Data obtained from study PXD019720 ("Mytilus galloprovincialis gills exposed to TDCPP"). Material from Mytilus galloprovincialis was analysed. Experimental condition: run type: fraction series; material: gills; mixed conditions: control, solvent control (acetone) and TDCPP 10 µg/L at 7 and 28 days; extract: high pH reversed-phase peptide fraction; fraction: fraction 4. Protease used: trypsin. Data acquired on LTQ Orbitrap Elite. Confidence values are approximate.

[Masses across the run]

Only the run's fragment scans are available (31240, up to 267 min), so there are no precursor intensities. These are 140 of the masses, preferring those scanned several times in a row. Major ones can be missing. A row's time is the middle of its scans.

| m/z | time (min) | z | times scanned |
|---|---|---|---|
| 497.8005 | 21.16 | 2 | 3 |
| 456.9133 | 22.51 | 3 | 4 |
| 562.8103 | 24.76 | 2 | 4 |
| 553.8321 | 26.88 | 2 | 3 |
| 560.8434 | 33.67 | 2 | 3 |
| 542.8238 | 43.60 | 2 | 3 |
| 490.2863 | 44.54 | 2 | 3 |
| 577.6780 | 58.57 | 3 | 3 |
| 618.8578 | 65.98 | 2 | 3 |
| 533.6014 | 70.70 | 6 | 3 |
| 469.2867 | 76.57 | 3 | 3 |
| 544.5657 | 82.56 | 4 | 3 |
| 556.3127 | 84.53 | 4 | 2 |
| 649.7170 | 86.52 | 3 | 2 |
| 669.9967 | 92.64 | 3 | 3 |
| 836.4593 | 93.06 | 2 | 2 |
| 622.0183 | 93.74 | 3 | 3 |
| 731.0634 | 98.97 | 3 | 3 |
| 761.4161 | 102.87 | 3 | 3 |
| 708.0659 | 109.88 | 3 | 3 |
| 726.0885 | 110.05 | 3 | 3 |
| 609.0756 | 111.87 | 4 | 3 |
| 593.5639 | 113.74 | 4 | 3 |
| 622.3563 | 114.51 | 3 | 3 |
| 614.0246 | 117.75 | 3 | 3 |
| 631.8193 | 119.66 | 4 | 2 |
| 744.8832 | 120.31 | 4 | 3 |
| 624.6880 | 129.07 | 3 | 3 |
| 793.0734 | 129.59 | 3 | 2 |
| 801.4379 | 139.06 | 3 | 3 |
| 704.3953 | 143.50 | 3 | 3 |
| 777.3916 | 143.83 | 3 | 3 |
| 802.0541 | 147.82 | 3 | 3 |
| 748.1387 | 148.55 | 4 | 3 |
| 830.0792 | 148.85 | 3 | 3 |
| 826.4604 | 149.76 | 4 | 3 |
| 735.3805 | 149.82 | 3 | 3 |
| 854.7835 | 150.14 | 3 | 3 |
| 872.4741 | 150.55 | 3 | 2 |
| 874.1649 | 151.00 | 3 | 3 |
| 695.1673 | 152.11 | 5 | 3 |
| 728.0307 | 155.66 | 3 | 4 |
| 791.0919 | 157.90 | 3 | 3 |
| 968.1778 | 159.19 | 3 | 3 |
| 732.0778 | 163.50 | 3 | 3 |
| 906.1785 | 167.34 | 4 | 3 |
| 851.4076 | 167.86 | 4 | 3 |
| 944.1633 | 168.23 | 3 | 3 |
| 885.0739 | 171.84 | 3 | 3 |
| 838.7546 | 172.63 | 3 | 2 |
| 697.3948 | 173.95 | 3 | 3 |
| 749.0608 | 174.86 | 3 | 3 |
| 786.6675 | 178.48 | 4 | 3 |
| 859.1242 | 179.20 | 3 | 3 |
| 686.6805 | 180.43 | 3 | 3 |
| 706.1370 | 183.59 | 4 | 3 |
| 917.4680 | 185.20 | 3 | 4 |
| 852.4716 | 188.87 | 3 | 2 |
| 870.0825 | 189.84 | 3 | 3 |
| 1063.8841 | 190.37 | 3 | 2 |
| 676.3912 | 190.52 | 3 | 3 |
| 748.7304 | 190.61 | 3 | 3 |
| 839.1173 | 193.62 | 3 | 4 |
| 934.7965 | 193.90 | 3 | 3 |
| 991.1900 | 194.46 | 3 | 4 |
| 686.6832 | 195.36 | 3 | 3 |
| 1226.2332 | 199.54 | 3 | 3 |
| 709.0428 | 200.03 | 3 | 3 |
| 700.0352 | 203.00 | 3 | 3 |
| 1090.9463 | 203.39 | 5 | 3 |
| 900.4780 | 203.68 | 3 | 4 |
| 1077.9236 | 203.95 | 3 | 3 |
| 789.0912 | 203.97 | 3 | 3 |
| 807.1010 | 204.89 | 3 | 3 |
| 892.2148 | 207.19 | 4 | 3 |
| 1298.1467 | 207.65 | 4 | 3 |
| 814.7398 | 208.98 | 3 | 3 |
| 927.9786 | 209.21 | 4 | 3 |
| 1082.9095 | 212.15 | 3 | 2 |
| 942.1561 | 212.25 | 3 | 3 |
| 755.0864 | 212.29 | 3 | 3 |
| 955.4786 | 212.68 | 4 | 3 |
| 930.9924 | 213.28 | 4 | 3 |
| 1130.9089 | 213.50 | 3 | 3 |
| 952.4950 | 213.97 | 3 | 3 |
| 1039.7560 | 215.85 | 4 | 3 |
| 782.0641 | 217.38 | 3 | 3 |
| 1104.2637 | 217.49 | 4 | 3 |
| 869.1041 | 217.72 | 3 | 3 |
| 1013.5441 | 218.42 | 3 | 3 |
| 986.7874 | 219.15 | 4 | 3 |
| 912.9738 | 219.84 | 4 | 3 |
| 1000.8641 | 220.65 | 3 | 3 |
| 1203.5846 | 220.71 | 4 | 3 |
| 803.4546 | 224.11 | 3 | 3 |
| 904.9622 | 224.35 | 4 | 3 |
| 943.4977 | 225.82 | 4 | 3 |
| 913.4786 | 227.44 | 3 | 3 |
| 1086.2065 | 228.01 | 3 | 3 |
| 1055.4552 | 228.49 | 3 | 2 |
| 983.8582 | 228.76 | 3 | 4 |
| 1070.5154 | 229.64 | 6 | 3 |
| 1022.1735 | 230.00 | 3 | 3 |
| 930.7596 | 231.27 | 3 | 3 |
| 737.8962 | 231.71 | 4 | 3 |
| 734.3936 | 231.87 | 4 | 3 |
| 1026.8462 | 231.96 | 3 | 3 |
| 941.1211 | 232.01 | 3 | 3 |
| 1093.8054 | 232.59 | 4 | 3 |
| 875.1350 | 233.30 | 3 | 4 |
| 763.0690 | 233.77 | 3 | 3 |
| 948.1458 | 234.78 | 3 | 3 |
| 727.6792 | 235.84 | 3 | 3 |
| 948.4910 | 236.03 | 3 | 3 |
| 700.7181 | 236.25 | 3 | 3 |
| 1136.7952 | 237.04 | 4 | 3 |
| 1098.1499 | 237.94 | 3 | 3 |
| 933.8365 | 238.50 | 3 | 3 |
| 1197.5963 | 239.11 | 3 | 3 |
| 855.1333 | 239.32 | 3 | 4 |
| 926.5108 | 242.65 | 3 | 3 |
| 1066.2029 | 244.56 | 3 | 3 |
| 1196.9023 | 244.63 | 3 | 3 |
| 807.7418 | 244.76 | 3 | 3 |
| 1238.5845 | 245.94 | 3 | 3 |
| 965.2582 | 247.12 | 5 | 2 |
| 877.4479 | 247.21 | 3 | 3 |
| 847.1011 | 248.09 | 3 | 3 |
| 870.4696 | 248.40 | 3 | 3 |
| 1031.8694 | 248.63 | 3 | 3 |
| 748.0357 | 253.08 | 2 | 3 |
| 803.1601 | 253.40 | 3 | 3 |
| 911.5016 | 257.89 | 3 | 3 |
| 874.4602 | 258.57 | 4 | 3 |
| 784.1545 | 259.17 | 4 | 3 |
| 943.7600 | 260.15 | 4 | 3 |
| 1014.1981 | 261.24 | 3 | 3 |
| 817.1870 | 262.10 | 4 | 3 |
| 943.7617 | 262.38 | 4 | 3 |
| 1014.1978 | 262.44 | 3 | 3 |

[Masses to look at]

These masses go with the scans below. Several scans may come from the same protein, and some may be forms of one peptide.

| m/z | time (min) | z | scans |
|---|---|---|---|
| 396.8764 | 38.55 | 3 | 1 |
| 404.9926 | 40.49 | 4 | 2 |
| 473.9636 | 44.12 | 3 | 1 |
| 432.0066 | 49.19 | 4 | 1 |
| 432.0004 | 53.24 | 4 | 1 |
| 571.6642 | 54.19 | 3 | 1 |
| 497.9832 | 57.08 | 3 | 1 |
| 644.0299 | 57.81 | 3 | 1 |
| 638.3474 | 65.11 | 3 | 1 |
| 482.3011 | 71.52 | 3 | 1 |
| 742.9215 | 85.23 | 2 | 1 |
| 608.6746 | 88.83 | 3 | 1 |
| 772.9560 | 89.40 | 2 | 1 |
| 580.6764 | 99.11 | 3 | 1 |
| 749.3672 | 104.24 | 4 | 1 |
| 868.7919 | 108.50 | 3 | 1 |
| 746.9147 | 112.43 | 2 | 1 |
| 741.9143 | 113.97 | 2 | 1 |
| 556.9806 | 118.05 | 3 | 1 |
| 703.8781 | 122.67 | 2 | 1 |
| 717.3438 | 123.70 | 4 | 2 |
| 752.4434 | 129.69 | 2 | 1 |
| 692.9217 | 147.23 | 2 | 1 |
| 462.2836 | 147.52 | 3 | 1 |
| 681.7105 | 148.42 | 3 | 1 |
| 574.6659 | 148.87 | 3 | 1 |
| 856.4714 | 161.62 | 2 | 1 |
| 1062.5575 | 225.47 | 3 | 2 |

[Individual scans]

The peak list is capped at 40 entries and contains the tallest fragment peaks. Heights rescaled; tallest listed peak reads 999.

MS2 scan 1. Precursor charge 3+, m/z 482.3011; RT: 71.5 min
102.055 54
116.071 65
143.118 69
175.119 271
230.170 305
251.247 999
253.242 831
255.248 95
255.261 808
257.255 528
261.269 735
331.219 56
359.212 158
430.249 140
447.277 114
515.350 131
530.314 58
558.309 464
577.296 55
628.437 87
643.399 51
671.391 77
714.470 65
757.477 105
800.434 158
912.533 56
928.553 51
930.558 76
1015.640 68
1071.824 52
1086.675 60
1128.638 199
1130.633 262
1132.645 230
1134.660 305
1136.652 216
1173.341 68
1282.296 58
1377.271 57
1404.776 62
Ion assignments:
558.309 b3+
230.170 intact tag
175.119 y1+
359.212 b1+
800.434 b5+
430.249 b2+
515.350 y2-NH3+
757.477 y4-NH3+
628.437 y3-NH3+
671.391 b4+
1015.640 y6+
1086.675 y7+
530.314 a3+
331.219 a1+
102.055 Imm-E
643.399 a4+
Proposed sequence: [TMT6plex]-EAQIELK[TMT6plex]R - 0.99

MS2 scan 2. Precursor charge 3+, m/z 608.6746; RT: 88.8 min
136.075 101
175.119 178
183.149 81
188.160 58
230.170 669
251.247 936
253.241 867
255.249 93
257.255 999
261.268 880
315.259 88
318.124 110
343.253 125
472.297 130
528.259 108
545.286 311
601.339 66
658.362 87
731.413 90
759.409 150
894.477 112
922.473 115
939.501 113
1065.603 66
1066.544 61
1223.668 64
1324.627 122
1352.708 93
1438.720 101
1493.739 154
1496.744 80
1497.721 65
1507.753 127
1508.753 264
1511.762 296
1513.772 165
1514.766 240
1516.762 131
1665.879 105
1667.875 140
Ion assignments:
230.170 intact tag
545.286 y4+
175.119 y1+
759.409 b5+
472.297 b2+
343.253 b1+
922.473 b6+
894.477 a6+
318.124 y2-NH3+
528.259 y4-NH3+
136.075 Imm-Y
1352.708 y9+
731.413 a5+
315.259 a1+
658.362 b4+
1065.603 y6+
601.339 b3+
1223.668 y8+
Proposed sequence: [TMT6plex]-LEEGTYK[TMT6plex]PIC[Carbamidomethyl]R - 0.99

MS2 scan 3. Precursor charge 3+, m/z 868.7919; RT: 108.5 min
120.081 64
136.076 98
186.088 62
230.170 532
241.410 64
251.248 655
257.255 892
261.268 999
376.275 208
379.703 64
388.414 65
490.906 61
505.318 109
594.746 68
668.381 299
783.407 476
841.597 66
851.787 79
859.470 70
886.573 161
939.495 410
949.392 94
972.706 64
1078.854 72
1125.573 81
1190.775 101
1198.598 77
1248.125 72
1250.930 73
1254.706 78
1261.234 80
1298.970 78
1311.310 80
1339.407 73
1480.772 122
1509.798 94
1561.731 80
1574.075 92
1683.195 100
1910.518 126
Ion assignments:
230.170 intact tag
783.407 y4+
939.495 y6+
668.381 y3+
376.275 y1+
886.573 b4+
1480.772 b9+
505.318 y2+
136.076 Imm-Y
Proposed sequence: [TMT6plex]-LK[TMT6plex]GEYMGNEGQGVDYEK[TMT6plex] - 0.90

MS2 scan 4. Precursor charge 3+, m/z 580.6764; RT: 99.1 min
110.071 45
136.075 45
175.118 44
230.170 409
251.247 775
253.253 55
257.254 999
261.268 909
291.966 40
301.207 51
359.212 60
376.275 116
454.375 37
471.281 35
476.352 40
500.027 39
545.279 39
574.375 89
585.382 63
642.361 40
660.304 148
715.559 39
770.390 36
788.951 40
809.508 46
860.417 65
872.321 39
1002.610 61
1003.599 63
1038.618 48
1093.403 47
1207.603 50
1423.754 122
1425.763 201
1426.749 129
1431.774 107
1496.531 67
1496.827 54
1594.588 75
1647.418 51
Ion assignments:
230.170 intact tag
660.304 b4+
376.275 y1+
860.417 b6+
301.207 b1+
545.279 b3+
Proposed sequence: [TMT6plex]-AEDDLSFK[TMT6plex]K[TMT6plex] - 0.90

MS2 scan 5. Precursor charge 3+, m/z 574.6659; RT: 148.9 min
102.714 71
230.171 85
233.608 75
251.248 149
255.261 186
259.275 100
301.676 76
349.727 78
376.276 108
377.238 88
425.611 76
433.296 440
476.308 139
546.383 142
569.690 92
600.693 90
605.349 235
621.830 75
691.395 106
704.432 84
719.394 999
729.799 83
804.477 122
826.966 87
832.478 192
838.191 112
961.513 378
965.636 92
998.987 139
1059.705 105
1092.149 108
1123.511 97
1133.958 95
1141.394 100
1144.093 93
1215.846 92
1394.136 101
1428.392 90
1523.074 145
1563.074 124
Ion assignments:
719.394 b4+
433.296 y2+
961.513 b6+
605.349 b3+
832.478 b5+
546.383 y3+
476.308 b2+
376.276 y1+
691.395 a4+
377.238 b1+
230.171 intact tag
Proposed sequence: [TMT6plex]-FVENIETNLGK[TMT6plex] - 0.99

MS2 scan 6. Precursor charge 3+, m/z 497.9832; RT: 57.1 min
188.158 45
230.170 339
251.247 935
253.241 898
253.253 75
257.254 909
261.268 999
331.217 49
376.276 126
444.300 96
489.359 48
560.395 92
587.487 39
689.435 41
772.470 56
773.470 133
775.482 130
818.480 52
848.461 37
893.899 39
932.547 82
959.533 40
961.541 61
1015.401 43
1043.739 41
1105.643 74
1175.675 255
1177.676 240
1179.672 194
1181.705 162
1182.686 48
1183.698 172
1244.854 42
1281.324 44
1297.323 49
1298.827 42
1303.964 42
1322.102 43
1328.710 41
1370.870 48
Ion assignments:
230.170 intact tag
376.276 y1+
560.395 y3+
932.547 b4+
818.480 y5+
489.359 y2+
689.435 y4+
Proposed sequence: [TMT6plex]-SK[TMT6plex]EEAIK[TMT6plex] - 0.60; alternatively [TMT6plex]-SK[TMT6plex]EEALK[TMT6plex] - 0.30

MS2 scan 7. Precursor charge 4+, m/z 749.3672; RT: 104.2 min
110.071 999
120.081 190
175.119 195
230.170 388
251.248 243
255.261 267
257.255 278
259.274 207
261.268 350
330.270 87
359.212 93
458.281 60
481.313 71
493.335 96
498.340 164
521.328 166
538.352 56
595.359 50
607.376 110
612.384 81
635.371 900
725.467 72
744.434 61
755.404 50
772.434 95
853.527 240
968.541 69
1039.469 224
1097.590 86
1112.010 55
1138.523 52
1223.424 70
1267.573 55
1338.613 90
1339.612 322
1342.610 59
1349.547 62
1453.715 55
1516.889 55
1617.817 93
Ion assignments:
110.071 Imm-H
635.371 b3+
230.170 intact tag
853.527 y7+
175.119 y1+
120.081 Imm-F
521.328 b2+
498.340 y4+
607.376 a3+
493.335 a2+
772.434 b4+
1617.817 y13+
330.270 a1+
1097.590 y9+
612.384 y5+
725.467 y6+
481.313 y4-NH3+
744.434 a4+
1453.715 y12-NH3+
1112.010 y19++
755.404 b4-NH3+
595.359 y5-NH3+
Proposed sequence: [TMT6plex]-KYNHFNDGGDFGC[Carbamidomethyl]REDQINPLLR - 0.55; alternatively K[TMT6plex]YNHFNDGGDFGC[Carbamidomethyl]REDQINPLLR - 0.45

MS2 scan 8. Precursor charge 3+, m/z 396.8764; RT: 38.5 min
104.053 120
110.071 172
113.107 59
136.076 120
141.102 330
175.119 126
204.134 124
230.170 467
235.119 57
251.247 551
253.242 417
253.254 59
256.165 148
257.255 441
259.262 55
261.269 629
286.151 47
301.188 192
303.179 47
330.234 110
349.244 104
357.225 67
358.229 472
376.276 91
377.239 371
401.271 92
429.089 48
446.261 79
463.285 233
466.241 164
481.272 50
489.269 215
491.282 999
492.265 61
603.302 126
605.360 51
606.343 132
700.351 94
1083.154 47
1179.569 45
Ion assignments:
358.229 b1+
230.170 intact tag
489.269 b2+
110.071 Imm-H
466.241 y3+
175.119 y1+
603.302 y4+
104.053 Imm-M
136.076 Imm-Y
330.234 a1+
700.351 y5+
303.179 y2+
286.151 y2-NH3+
Proposed sequence: [TMT6plex]-QMPHYQR - 0.99

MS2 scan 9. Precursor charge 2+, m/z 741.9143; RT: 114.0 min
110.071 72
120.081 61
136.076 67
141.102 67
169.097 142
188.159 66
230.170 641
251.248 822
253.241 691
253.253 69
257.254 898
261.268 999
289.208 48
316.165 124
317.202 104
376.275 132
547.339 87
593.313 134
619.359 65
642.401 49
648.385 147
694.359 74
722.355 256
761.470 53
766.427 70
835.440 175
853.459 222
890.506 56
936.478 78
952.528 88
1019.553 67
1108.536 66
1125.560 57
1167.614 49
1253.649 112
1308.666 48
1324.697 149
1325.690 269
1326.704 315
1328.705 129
Ion assignments:
230.170 intact tag
722.355 b4+
835.440 b5+
648.385 y4+
593.313 b3+
376.275 y1+
317.202 b1+
547.339 y3+
936.478 b6+
694.359 a4+
1019.553 y7+
120.081 Imm-F
890.506 y6+
761.470 y5+
289.208 a1+
Proposed sequence: [TMT6plex]-SFEELTGNK[TMT6plex] - 0.99

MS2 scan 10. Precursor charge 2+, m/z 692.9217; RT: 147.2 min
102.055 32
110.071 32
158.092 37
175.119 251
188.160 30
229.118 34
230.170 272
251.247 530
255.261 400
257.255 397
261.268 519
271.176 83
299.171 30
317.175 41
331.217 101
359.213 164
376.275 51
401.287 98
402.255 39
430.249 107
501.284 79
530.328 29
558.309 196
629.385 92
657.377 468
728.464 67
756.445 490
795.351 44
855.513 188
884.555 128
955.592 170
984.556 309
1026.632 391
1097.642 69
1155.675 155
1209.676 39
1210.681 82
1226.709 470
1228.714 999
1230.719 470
Ion assignments:
756.445 b6+
657.377 b5+
1026.632 y10+
984.556 b8+
230.170 intact tag
175.119 y1+
558.309 b4+
855.513 b7+
955.592 y9+
359.213 b1+
884.555 y8+
430.249 b2+
331.217 a1+
401.287 y3+
629.385 a5+
271.176 y2-NH3+
501.284 b3+
1097.642 b9+
728.464 y6+
402.255 a2+
158.092 y1-NH3+
229.118 internal-VE
102.055 Imm-E
299.171 internal-AAGV
530.328 y4+
Proposed sequence: [TMT6plex]-EAAGVVVELIR - 0.99

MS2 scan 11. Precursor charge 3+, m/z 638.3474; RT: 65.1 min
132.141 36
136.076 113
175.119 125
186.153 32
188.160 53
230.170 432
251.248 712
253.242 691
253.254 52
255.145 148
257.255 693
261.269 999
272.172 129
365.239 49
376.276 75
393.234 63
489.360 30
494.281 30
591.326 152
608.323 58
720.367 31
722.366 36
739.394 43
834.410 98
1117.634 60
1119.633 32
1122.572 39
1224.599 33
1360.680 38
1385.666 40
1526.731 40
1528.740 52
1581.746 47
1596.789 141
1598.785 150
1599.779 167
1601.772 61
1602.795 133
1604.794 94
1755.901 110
Ion assignments:
230.170 intact tag
591.326 y5+
255.145 y2-NH3+
272.172 y2+
175.119 y1+
136.076 Imm-Y
834.410 y7+
393.234 b1+
608.323 b3+
365.239 a1+
722.366 b4+
720.367 y6+
494.281 b2+
Proposed sequence: [TMT6plex]-YTNNK[TMT6plex]NEGYVPR - 0.99

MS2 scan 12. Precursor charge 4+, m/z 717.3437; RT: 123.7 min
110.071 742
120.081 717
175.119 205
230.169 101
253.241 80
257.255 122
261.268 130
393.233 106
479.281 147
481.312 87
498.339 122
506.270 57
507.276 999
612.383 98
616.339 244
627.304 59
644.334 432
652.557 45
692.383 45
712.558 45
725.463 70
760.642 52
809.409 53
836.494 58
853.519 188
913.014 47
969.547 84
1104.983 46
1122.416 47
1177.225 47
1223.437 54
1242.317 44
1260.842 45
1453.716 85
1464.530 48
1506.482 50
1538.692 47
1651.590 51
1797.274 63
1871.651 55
Ion assignments:
507.276 b2+
110.071 Imm-H
120.081 Imm-F
644.334 b3+
616.339 a3+
175.119 y1+
853.519 y7+
479.281 a2+
498.339 y4+
393.233 b1+
230.169 intact tag
612.383 y5+
481.312 y4-NH3+
1453.716 y12-NH3+
725.463 y6+
627.304 b3-NH3+
836.494 y7-NH3+
809.409 y13++
Proposed sequence: [TMT6plex]-YNHFNDGGDFGC[Carbamidomethyl]REDQINPLLR - 0.90

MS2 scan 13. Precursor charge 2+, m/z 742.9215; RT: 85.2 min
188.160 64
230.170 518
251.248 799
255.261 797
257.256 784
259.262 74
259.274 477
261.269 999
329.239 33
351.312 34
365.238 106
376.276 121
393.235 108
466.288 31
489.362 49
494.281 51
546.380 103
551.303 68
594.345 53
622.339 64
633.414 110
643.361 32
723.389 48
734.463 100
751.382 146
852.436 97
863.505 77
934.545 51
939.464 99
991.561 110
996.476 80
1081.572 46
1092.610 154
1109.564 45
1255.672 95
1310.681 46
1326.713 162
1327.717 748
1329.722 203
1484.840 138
Ion assignments:
230.170 intact tag
1092.610 y9+
751.382 b5+
1484.840 precursor+
376.276 y1+
633.414 y4+
991.561 y8+
393.235 b1+
365.238 a1+
546.380 y3+
734.463 y5+
939.464 b7+
852.436 b6+
996.476 b8+
863.505 y6+
551.303 b3+
622.339 b4+
594.345 a4+
934.545 y7+
494.281 b2+
489.362 y2+
723.389 a5+
1081.572 a9+
1109.564 b9+
466.288 a2+
Proposed sequence: [TMT6plex]-YTGAETSGLK[TMT6plex] - 0.99

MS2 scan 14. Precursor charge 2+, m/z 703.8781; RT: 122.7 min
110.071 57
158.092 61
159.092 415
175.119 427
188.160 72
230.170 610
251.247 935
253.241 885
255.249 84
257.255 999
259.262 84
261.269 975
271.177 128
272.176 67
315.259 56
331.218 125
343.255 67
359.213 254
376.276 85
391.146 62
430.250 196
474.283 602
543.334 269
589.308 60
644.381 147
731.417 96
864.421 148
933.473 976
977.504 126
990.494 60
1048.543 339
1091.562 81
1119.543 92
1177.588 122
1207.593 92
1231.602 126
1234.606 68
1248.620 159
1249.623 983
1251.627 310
Ion assignments:
933.473 b7+
230.170 intact tag
474.283 y3+
175.119 y1+
159.092 Imm-W
1048.543 y9+
543.334 b3+
359.213 b1+
430.250 b2+
864.421 y7+
644.381 b4+
271.177 y2-NH3+
977.504 y8+
331.218 a1+
731.417 b5+
1119.543 b8+
1091.562 a8+
391.146 internal-TSSD
158.092 y1-NH3+
589.308 y4+
Proposed sequence: [TMT6plex]-EALTSSDWIR - 0.99

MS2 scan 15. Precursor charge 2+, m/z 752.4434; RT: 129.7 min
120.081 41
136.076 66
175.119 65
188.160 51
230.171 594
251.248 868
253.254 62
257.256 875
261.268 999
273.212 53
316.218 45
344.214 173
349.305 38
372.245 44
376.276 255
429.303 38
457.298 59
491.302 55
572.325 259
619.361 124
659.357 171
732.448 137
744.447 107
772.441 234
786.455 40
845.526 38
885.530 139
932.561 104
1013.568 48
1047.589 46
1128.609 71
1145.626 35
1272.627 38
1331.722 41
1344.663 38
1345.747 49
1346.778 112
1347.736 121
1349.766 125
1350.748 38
Ion assignments:
230.171 intact tag
572.325 b3+
376.276 y1+
772.441 b5+
344.214 b1+
659.357 b4+
885.530 b6+
732.448 y4+
619.361 y3+
744.447 a5+
932.561 y6+
1128.609 b8+
457.298 b2+
491.302 y2+
1047.589 y7+
316.218 a1+
845.526 y5+
429.303 a2+
Proposed sequence: [TMT6plex]-NIDSIIQDK[TMT6plex] - 0.99

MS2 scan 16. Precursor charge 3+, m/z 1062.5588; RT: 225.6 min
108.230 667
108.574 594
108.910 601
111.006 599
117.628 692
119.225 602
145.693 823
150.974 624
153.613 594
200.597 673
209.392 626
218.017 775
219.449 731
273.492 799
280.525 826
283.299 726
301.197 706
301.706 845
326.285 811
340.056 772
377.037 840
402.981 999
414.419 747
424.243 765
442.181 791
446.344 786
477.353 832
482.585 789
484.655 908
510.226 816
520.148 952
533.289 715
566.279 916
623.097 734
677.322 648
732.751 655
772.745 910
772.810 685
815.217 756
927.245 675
Ion assignments: no assignments
Proposed sequence: not identified

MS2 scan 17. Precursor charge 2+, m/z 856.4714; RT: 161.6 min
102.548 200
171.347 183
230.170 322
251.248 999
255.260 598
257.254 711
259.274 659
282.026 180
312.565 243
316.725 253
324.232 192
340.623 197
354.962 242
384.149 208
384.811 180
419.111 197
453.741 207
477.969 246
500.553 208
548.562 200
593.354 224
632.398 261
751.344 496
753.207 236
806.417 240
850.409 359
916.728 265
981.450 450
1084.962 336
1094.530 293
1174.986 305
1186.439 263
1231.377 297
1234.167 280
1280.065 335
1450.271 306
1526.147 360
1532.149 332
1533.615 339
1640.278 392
Ion assignments:
751.344 b5+
981.450 b7+
850.409 b6+
230.170 intact tag
1094.530 b8+
Proposed sequence: [TMT6plex]-SFGDDVMLIEK[TMT6plex] - 0.40

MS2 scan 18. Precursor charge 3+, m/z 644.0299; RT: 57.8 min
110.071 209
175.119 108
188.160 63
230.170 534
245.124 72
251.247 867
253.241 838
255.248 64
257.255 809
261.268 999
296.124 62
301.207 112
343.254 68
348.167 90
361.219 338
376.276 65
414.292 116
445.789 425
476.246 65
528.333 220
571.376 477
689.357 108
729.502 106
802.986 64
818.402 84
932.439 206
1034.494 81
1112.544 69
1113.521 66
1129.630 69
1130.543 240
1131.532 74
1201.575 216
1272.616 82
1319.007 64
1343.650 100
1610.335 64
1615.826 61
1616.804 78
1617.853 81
Ion assignments:
230.170 intact tag
361.219 y3+
1130.543 y10+
1201.575 y11+
932.439 y8+
175.119 y1+
689.357 y6+
729.502 b3+
1343.650 y13+
818.402 y7+
1272.616 y12+
245.124 y2-NH3+
1113.521 y10-NH3+
476.246 y4+
Proposed sequence: [TMT6plex]-K[TMT6plex]AAAPTNENVDVSR - 0.99

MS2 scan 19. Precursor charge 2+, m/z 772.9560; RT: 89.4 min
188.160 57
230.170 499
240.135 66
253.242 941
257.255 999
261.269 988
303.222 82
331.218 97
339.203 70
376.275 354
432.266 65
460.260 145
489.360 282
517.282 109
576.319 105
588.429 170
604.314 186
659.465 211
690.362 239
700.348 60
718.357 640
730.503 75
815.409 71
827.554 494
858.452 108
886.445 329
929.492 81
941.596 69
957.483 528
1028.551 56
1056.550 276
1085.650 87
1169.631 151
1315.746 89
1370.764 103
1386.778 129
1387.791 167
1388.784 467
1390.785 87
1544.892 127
Ion assignments:
718.357 b5+
957.483 b8+
230.170 intact tag
827.554 y6+
376.275 y1+
886.445 b7+
489.360 y2+
1056.550 b9+
690.362 a5+
659.465 y4+
604.314 b4+
588.429 y3+
1169.631 b10+
460.260 b2+
517.282 b3+
858.452 a7+
576.319 a4+
331.218 b1+
1085.650 y9+
303.222 a1+
929.492 a8+
730.503 y5+
815.409 b6+
339.203 internal-PAAV
941.596 y7+
240.135 internal-PAA
432.266 a2+
700.348 b5-H2O+
1028.551 a9+
Proposed sequence: [TMT6plex]-TEGSNPAAVIK[TMT6plex] - 0.99

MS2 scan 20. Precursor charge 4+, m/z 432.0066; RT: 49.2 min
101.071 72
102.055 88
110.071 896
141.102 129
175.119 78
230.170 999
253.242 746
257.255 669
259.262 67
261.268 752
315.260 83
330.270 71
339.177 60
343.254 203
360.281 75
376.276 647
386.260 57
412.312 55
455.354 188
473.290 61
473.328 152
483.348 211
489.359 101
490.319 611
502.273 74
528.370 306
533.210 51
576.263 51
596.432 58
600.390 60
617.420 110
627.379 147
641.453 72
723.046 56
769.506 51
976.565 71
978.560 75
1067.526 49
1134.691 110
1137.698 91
Ion assignments:
230.170 intact tag
110.071 Imm-H
376.276 y1+
490.319 y2+
627.379 y3+
101.071 Imm-Q
473.290 y2-NH3+
Proposed sequence: [TMT6plex]-QQRNVRSHNK[TMT6plex] - 0.65

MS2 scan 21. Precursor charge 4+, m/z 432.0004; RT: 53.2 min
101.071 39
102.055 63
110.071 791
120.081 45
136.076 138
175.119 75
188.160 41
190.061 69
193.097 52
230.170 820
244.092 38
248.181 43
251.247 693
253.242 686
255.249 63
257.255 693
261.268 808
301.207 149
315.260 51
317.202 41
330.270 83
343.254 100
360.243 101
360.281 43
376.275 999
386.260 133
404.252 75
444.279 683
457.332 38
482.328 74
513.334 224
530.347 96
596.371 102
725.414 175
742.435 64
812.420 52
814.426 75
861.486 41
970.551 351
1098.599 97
Ion assignments:
376.275 y1+
230.170 intact tag
110.071 Imm-H
970.551 b6+
513.334 y2+
725.414 b4-NH3+
596.371 b3-NH3+
343.254 b1+
1098.599 b7+
482.328 b2-NH3+
742.435 b4+
102.055 Imm-E
315.260 a1+
101.071 Imm-Q
Proposed sequence: [TMT6plex]-LRNELDQNHK[TMT6plex] - 0.99

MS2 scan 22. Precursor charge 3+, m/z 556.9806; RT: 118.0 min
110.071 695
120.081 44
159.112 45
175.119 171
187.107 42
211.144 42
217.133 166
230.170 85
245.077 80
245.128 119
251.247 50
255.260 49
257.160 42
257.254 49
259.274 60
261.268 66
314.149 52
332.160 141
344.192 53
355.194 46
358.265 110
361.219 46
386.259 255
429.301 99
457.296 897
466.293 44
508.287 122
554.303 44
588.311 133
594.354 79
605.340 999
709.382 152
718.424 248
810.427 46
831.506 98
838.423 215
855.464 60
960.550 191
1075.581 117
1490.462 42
Ion assignments:
605.340 y5+
457.296 b3+
110.071 Imm-H
386.259 b2+
718.424 y6+
838.423 b6+
960.550 y8+
175.119 y1+
217.133 internal-PF-CO
709.382 b5+
332.160 internal-PFS
588.311 y5-NH3+
508.287 y4+
245.128 internal-PF
1075.581 y9+
358.265 a2+
429.301 a3+
831.506 y7+
230.170 intact tag
245.077 internal-DE
594.354 b4+
344.192 y3-NH3+
314.149 internal-PFS-H2O
810.427 a6+
361.219 y3+
355.194 b5++
159.112 internal-SV-CO
120.081 Imm-F
211.144 internal-IP
187.107 internal-SV
257.160 y2-NH3+
Proposed sequence: [TMT6plex]-GVAHDEIIPFSVR - 0.99

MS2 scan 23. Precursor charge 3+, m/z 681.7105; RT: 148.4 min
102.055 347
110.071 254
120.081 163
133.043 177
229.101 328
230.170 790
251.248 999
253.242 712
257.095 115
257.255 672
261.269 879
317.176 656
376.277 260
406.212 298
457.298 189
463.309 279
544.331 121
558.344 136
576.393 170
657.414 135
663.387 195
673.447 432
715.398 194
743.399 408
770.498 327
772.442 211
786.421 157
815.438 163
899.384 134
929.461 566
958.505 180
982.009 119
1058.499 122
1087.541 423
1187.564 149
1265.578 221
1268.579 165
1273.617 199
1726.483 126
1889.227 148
Ion assignments:
230.170 intact tag
673.447 y4+
1087.541 b8+
743.399 y11++
102.055 Imm-E
770.498 y5+
463.309 y2+
376.277 y1+
772.442 b5+
1273.617 b9+
457.298 b2+
958.505 b7+
576.393 y3+
558.344 b3+
657.414 b4+
Proposed sequence: [TMT6plex]-VQTVN[Deamidated]GEEWPPLSK[TMT6plex] - 0.99

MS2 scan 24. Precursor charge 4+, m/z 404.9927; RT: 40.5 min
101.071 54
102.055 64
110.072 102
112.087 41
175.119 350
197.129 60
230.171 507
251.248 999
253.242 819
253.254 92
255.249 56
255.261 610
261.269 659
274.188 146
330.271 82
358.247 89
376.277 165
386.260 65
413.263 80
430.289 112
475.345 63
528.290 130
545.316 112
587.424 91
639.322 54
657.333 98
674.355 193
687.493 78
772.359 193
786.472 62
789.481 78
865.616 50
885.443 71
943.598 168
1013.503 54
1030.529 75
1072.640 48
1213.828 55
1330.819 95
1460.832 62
Ion assignments:
230.171 intact tag
175.119 y1+
674.355 y5+
772.359 y6-NH3+
943.598 b4+
274.188 y2+
528.290 y4-NH3+
545.316 y4+
430.289 y3+
657.333 y5-NH3+
587.424 b1+
358.247 b2++
413.263 y3-NH3+
687.493 a2+
1030.529 y8+
885.443 y7-NH3+
102.055 Imm-E
101.071 Imm-Q
1013.503 y8-NH3+
1072.640 b5+
112.087 Imm-R-NH3
Proposed sequence: [TMT6plex]-K[TMT6plex]QIDEDRVR - 0.99

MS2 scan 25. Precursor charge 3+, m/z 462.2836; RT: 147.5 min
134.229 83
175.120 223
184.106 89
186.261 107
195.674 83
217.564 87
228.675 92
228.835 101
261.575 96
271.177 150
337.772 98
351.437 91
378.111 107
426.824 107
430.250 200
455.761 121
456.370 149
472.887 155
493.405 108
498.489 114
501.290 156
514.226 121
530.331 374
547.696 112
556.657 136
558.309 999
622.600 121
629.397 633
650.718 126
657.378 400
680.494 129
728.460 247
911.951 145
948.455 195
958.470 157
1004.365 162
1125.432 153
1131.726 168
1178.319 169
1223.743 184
The same neutral mass as scan 10, at another charge and at about the same time. Recurring here: scan 10's b2+, b3+, b4+, b5+, y1+ and y4+.
Ion assignments:
558.309 b4+
629.397 y5+
657.378 b5+
530.331 y4+
175.120 y1+
430.250 b2+
501.290 b3+
271.177 y2-NH3+
Proposed sequence: [TMT6plex]-EAAGVVVELIR - 0.99

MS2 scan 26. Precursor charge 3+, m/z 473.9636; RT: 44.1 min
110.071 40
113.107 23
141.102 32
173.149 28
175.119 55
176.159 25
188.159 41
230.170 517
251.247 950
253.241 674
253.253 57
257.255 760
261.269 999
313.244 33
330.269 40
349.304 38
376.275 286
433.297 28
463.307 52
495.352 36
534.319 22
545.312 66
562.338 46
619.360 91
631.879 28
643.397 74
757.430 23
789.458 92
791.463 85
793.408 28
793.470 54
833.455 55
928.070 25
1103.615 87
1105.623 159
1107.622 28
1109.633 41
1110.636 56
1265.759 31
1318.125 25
Ion assignments:
230.170 intact tag
376.275 y1+
619.360 y4+
545.312 y3-NH3+
833.455 y6+
562.338 y3+
Proposed sequence: [TMT6plex]-K[TMT6plex]VDGGEK[TMT6plex] - 0.85

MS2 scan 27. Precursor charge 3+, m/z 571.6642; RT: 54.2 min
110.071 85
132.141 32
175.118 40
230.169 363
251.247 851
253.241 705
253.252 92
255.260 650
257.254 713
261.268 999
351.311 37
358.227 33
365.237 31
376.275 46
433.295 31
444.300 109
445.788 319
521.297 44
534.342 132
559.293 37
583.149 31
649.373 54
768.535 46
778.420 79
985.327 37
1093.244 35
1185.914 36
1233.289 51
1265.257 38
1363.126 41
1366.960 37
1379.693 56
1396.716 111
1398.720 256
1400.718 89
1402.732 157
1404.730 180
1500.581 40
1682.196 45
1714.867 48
Ion assignments:
230.169 intact tag
534.342 y3+
778.420 y5+
649.373 y4+
376.275 y1+
521.297 b2+
433.295 y2+
365.237 a1+
Proposed sequence: [TMT6plex]-YQGK[TMT6plex]EDTGK[TMT6plex] - 0.90

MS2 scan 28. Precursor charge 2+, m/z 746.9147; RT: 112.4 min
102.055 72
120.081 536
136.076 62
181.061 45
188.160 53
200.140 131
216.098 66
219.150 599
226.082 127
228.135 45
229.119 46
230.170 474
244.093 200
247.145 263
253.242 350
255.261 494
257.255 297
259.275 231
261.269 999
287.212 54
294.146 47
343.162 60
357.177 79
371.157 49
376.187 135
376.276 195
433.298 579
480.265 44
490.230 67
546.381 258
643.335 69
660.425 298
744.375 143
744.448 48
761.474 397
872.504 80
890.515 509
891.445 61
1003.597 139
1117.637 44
Against scan 5, the neutral mass is about 229.16 Da lighter. Recurring here: scan 5's y1+, y2+ and y3+. Moved by the same mass: scan 5's b2+ to 247.145, b3+ to 376.187, b4+ to 490.230.
Ion assignments:
219.150 a2+
433.298 y2+
120.081 Imm-F
890.515 y6+
230.170 intact tag
761.474 y5+
660.425 y4+
247.145 b2+
546.381 y3+
244.093 internal-EN
376.276 y1+
1003.597 y7+
376.187 b3+
200.140 internal-NI-CO
226.082 internal-EN-H2O
872.504 y6-H2O+
357.177 internal-ENI
102.055 Imm-E
490.230 b4+
216.098 internal-TN
343.162 internal-VEN
744.448 y5-NH3+
229.119 internal-VE
228.135 internal-NI
1117.637 y8+
Proposed sequence: FVENIETNLGK[TMT6plex] - 0.99

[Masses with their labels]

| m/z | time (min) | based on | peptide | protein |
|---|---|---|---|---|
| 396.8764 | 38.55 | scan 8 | [TMT6plex]-QMPHYQR | Trichohyalin-plectin-homology domain-containing protein (A0A8B6CA14) |
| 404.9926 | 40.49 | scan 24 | [TMT6plex]-K[TMT6plex]QIDEDRVR | Trichohyalin-plectin-homology domain-containing protein (A0A8B6CA14) |
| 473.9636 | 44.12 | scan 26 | [TMT6plex]-K[TMT6plex]VDGGEK[TMT6plex] | Tyrosine-protein kinase (A0A8B6GCL8) |
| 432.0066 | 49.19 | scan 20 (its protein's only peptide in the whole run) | [TMT6plex]-QQRNVRSHNK[TMT6plex] (uncertain) | Uncharacterized protein (A0A8B6FK42), if the peptide is right (rests on one peptide) |
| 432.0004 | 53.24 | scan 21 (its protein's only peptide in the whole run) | [TMT6plex]-LRNELDQNHK[TMT6plex] | B box-type domain-containing protein (A0A8B6FQP5) (rests on one peptide) |
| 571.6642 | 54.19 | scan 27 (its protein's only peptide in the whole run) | [TMT6plex]-YQGK[TMT6plex]EDTGK[TMT6plex] | Protein RER1 (A0A8B6EP27) (rests on one peptide) |
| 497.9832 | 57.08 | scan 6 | [TMT6plex]-SK[TMT6plex]EEAIK[TMT6plex] (I or L uncertain) | Tyrosine-protein kinase (A0A8B6GCL8) |
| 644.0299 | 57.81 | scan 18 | [TMT6plex]-K[TMT6plex]AAAPTNENVDVSR | Aminoacyl tRNA synthase complex-interacting multifunctional protein 1 (A0A8B6ECU5) |
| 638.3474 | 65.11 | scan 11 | [TMT6plex]-YTNNK[TMT6plex]NEGYVPR | Uncharacterized protein (A0A8B6CQW2) |
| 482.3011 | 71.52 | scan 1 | [TMT6plex]-EAQIELK[TMT6plex]R | Trichohyalin-plectin-homology domain-containing protein (A0A8B6CA14) |
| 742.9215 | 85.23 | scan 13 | [TMT6plex]-YTGAETSGLK[TMT6plex] | Tripartite motif-containing protein 2/3 (A0A8B6EQ81) |
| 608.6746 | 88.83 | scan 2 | [TMT6plex]-LEEGTYK[TMT6plex]PIC[Carbamidomethyl]R | CD80-like immunoglobulin C2-set domain-containing protein (A0A8B6GVE1) |
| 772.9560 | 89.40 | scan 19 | [TMT6plex]-TEGSNPAAVIK[TMT6plex] | CD80-like immunoglobulin C2-set domain-containing protein (A0A8B6GVE1) |
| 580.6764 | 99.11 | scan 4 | [TMT6plex]-AEDDLSFK[TMT6plex]K[TMT6plex] | Uncharacterized protein (A0A8B6CQW2) |
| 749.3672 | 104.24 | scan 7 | [TMT6plex]-KYNHFNDGGDFGC[Carbamidomethyl]REDQINPLLR (site uncertain) | Large ribosomal subunit protein uL30 (A0A8B6E6I0) |
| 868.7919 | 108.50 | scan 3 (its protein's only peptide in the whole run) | [TMT6plex]-LK[TMT6plex]GEYMGNEGQGVDYEK[TMT6plex] | DUF547 domain-containing protein (A0A8B6DNY9) (rests on one peptide) |
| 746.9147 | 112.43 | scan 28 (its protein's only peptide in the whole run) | FVENIETNLGK[TMT6plex] | Uncharacterized protein (A0A8B6DP87) (rests on one peptide) |
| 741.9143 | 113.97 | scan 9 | [TMT6plex]-SFEELTGNK[TMT6plex] | prostaglandin-endoperoxide synthase (A0A8B6H908) |
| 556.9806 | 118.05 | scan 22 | [TMT6plex]-GVAHDEIIPFSVR | DNA endonuclease RBBP8 (A0A8B6EYW9) |
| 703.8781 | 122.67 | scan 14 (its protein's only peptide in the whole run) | [TMT6plex]-EALTSSDWIR | Nicotinamide mononucleotide adenylyltransferase (A0A8B6DZF1) (rests on one peptide) |
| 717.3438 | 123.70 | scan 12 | [TMT6plex]-YNHFNDGGDFGC[Carbamidomethyl]REDQINPLLR | Large ribosomal subunit protein uL30 (A0A8B6E6I0) |
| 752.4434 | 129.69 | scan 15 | [TMT6plex]-NIDSIIQDK[TMT6plex] | Tripartite motif-containing protein 2/3 (A0A8B6EQ81) |
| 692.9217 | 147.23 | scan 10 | [TMT6plex]-EAAGVVVELIR | RuvB-like helicase (A0A8B6CPS6) |
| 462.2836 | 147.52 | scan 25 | [TMT6plex]-EAAGVVVELIR | RuvB-like helicase (A0A8B6CPS6) |
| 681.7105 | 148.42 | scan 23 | [TMT6plex]-VQTVN[Deamidated]GEEWPPLSK[TMT6plex] | prostaglandin-endoperoxide synthase (A0A8B6H908) |
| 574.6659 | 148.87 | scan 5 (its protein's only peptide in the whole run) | [TMT6plex]-FVENIETNLGK[TMT6plex] | Uncharacterized protein (A0A8B6DP87) (rests on one peptide) |
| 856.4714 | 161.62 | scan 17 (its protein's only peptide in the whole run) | [TMT6plex]-SFGDDVMLIEK[TMT6plex] (only a guess) | 3-methylcrotonyl-CoA carboxylase alpha subunit (A0A8B6HQN1), if the peptide is right (rests on one peptide) |
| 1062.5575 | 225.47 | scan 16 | not assigned | - |

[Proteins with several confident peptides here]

- Scans 1, 8 and 24: 3 peptides of Trichohyalin-plectin-homology domain-containing protein (MGAL_10B032297, A0A8B6CA14). These scans cover residues 56-64, 160-167 and 522-528 of its 552 residues.
- Scans 2 and 19: 2 peptides of CD80-like immunoglobulin C2-set domain-containing protein (MGAL_10B046992, A0A8B6GVE1). These scans cover residues 163-184 of its 387 residues.
- Scans 4 and 11: 2 peptides of Uncharacterized protein (MGAL_10B078685, A0A8B6CQW2). These scans cover residues 71-79 and 103-114 of its 161 residues.
- Scans 6 and 26: 2 peptides of Tyrosine-protein kinase (MGAL_10B049255, A0A8B6GCL8). These scans cover residues 336-342 and 450-456 of its 853 residues.
- Scans 7 and 12: 2 peptides of Large ribosomal subunit protein uL30 (MGAL_10B033177, A0A8B6E6I0). These scans cover residues 231-253 of its 256 residues.
- Scans 9 and 23: 2 peptides of prostaglandin-endoperoxide synthase (MGAL_10B072841, A0A8B6H908). These scans cover residues 240-253 and 461-469 of its 584 residues.
- Scans 13 and 15: 2 peptides of Tripartite motif-containing protein 2/3 (MGAL_10B088142, A0A8B6EQ81). These scans cover residues 421-429 and 552-561 of its 638 residues.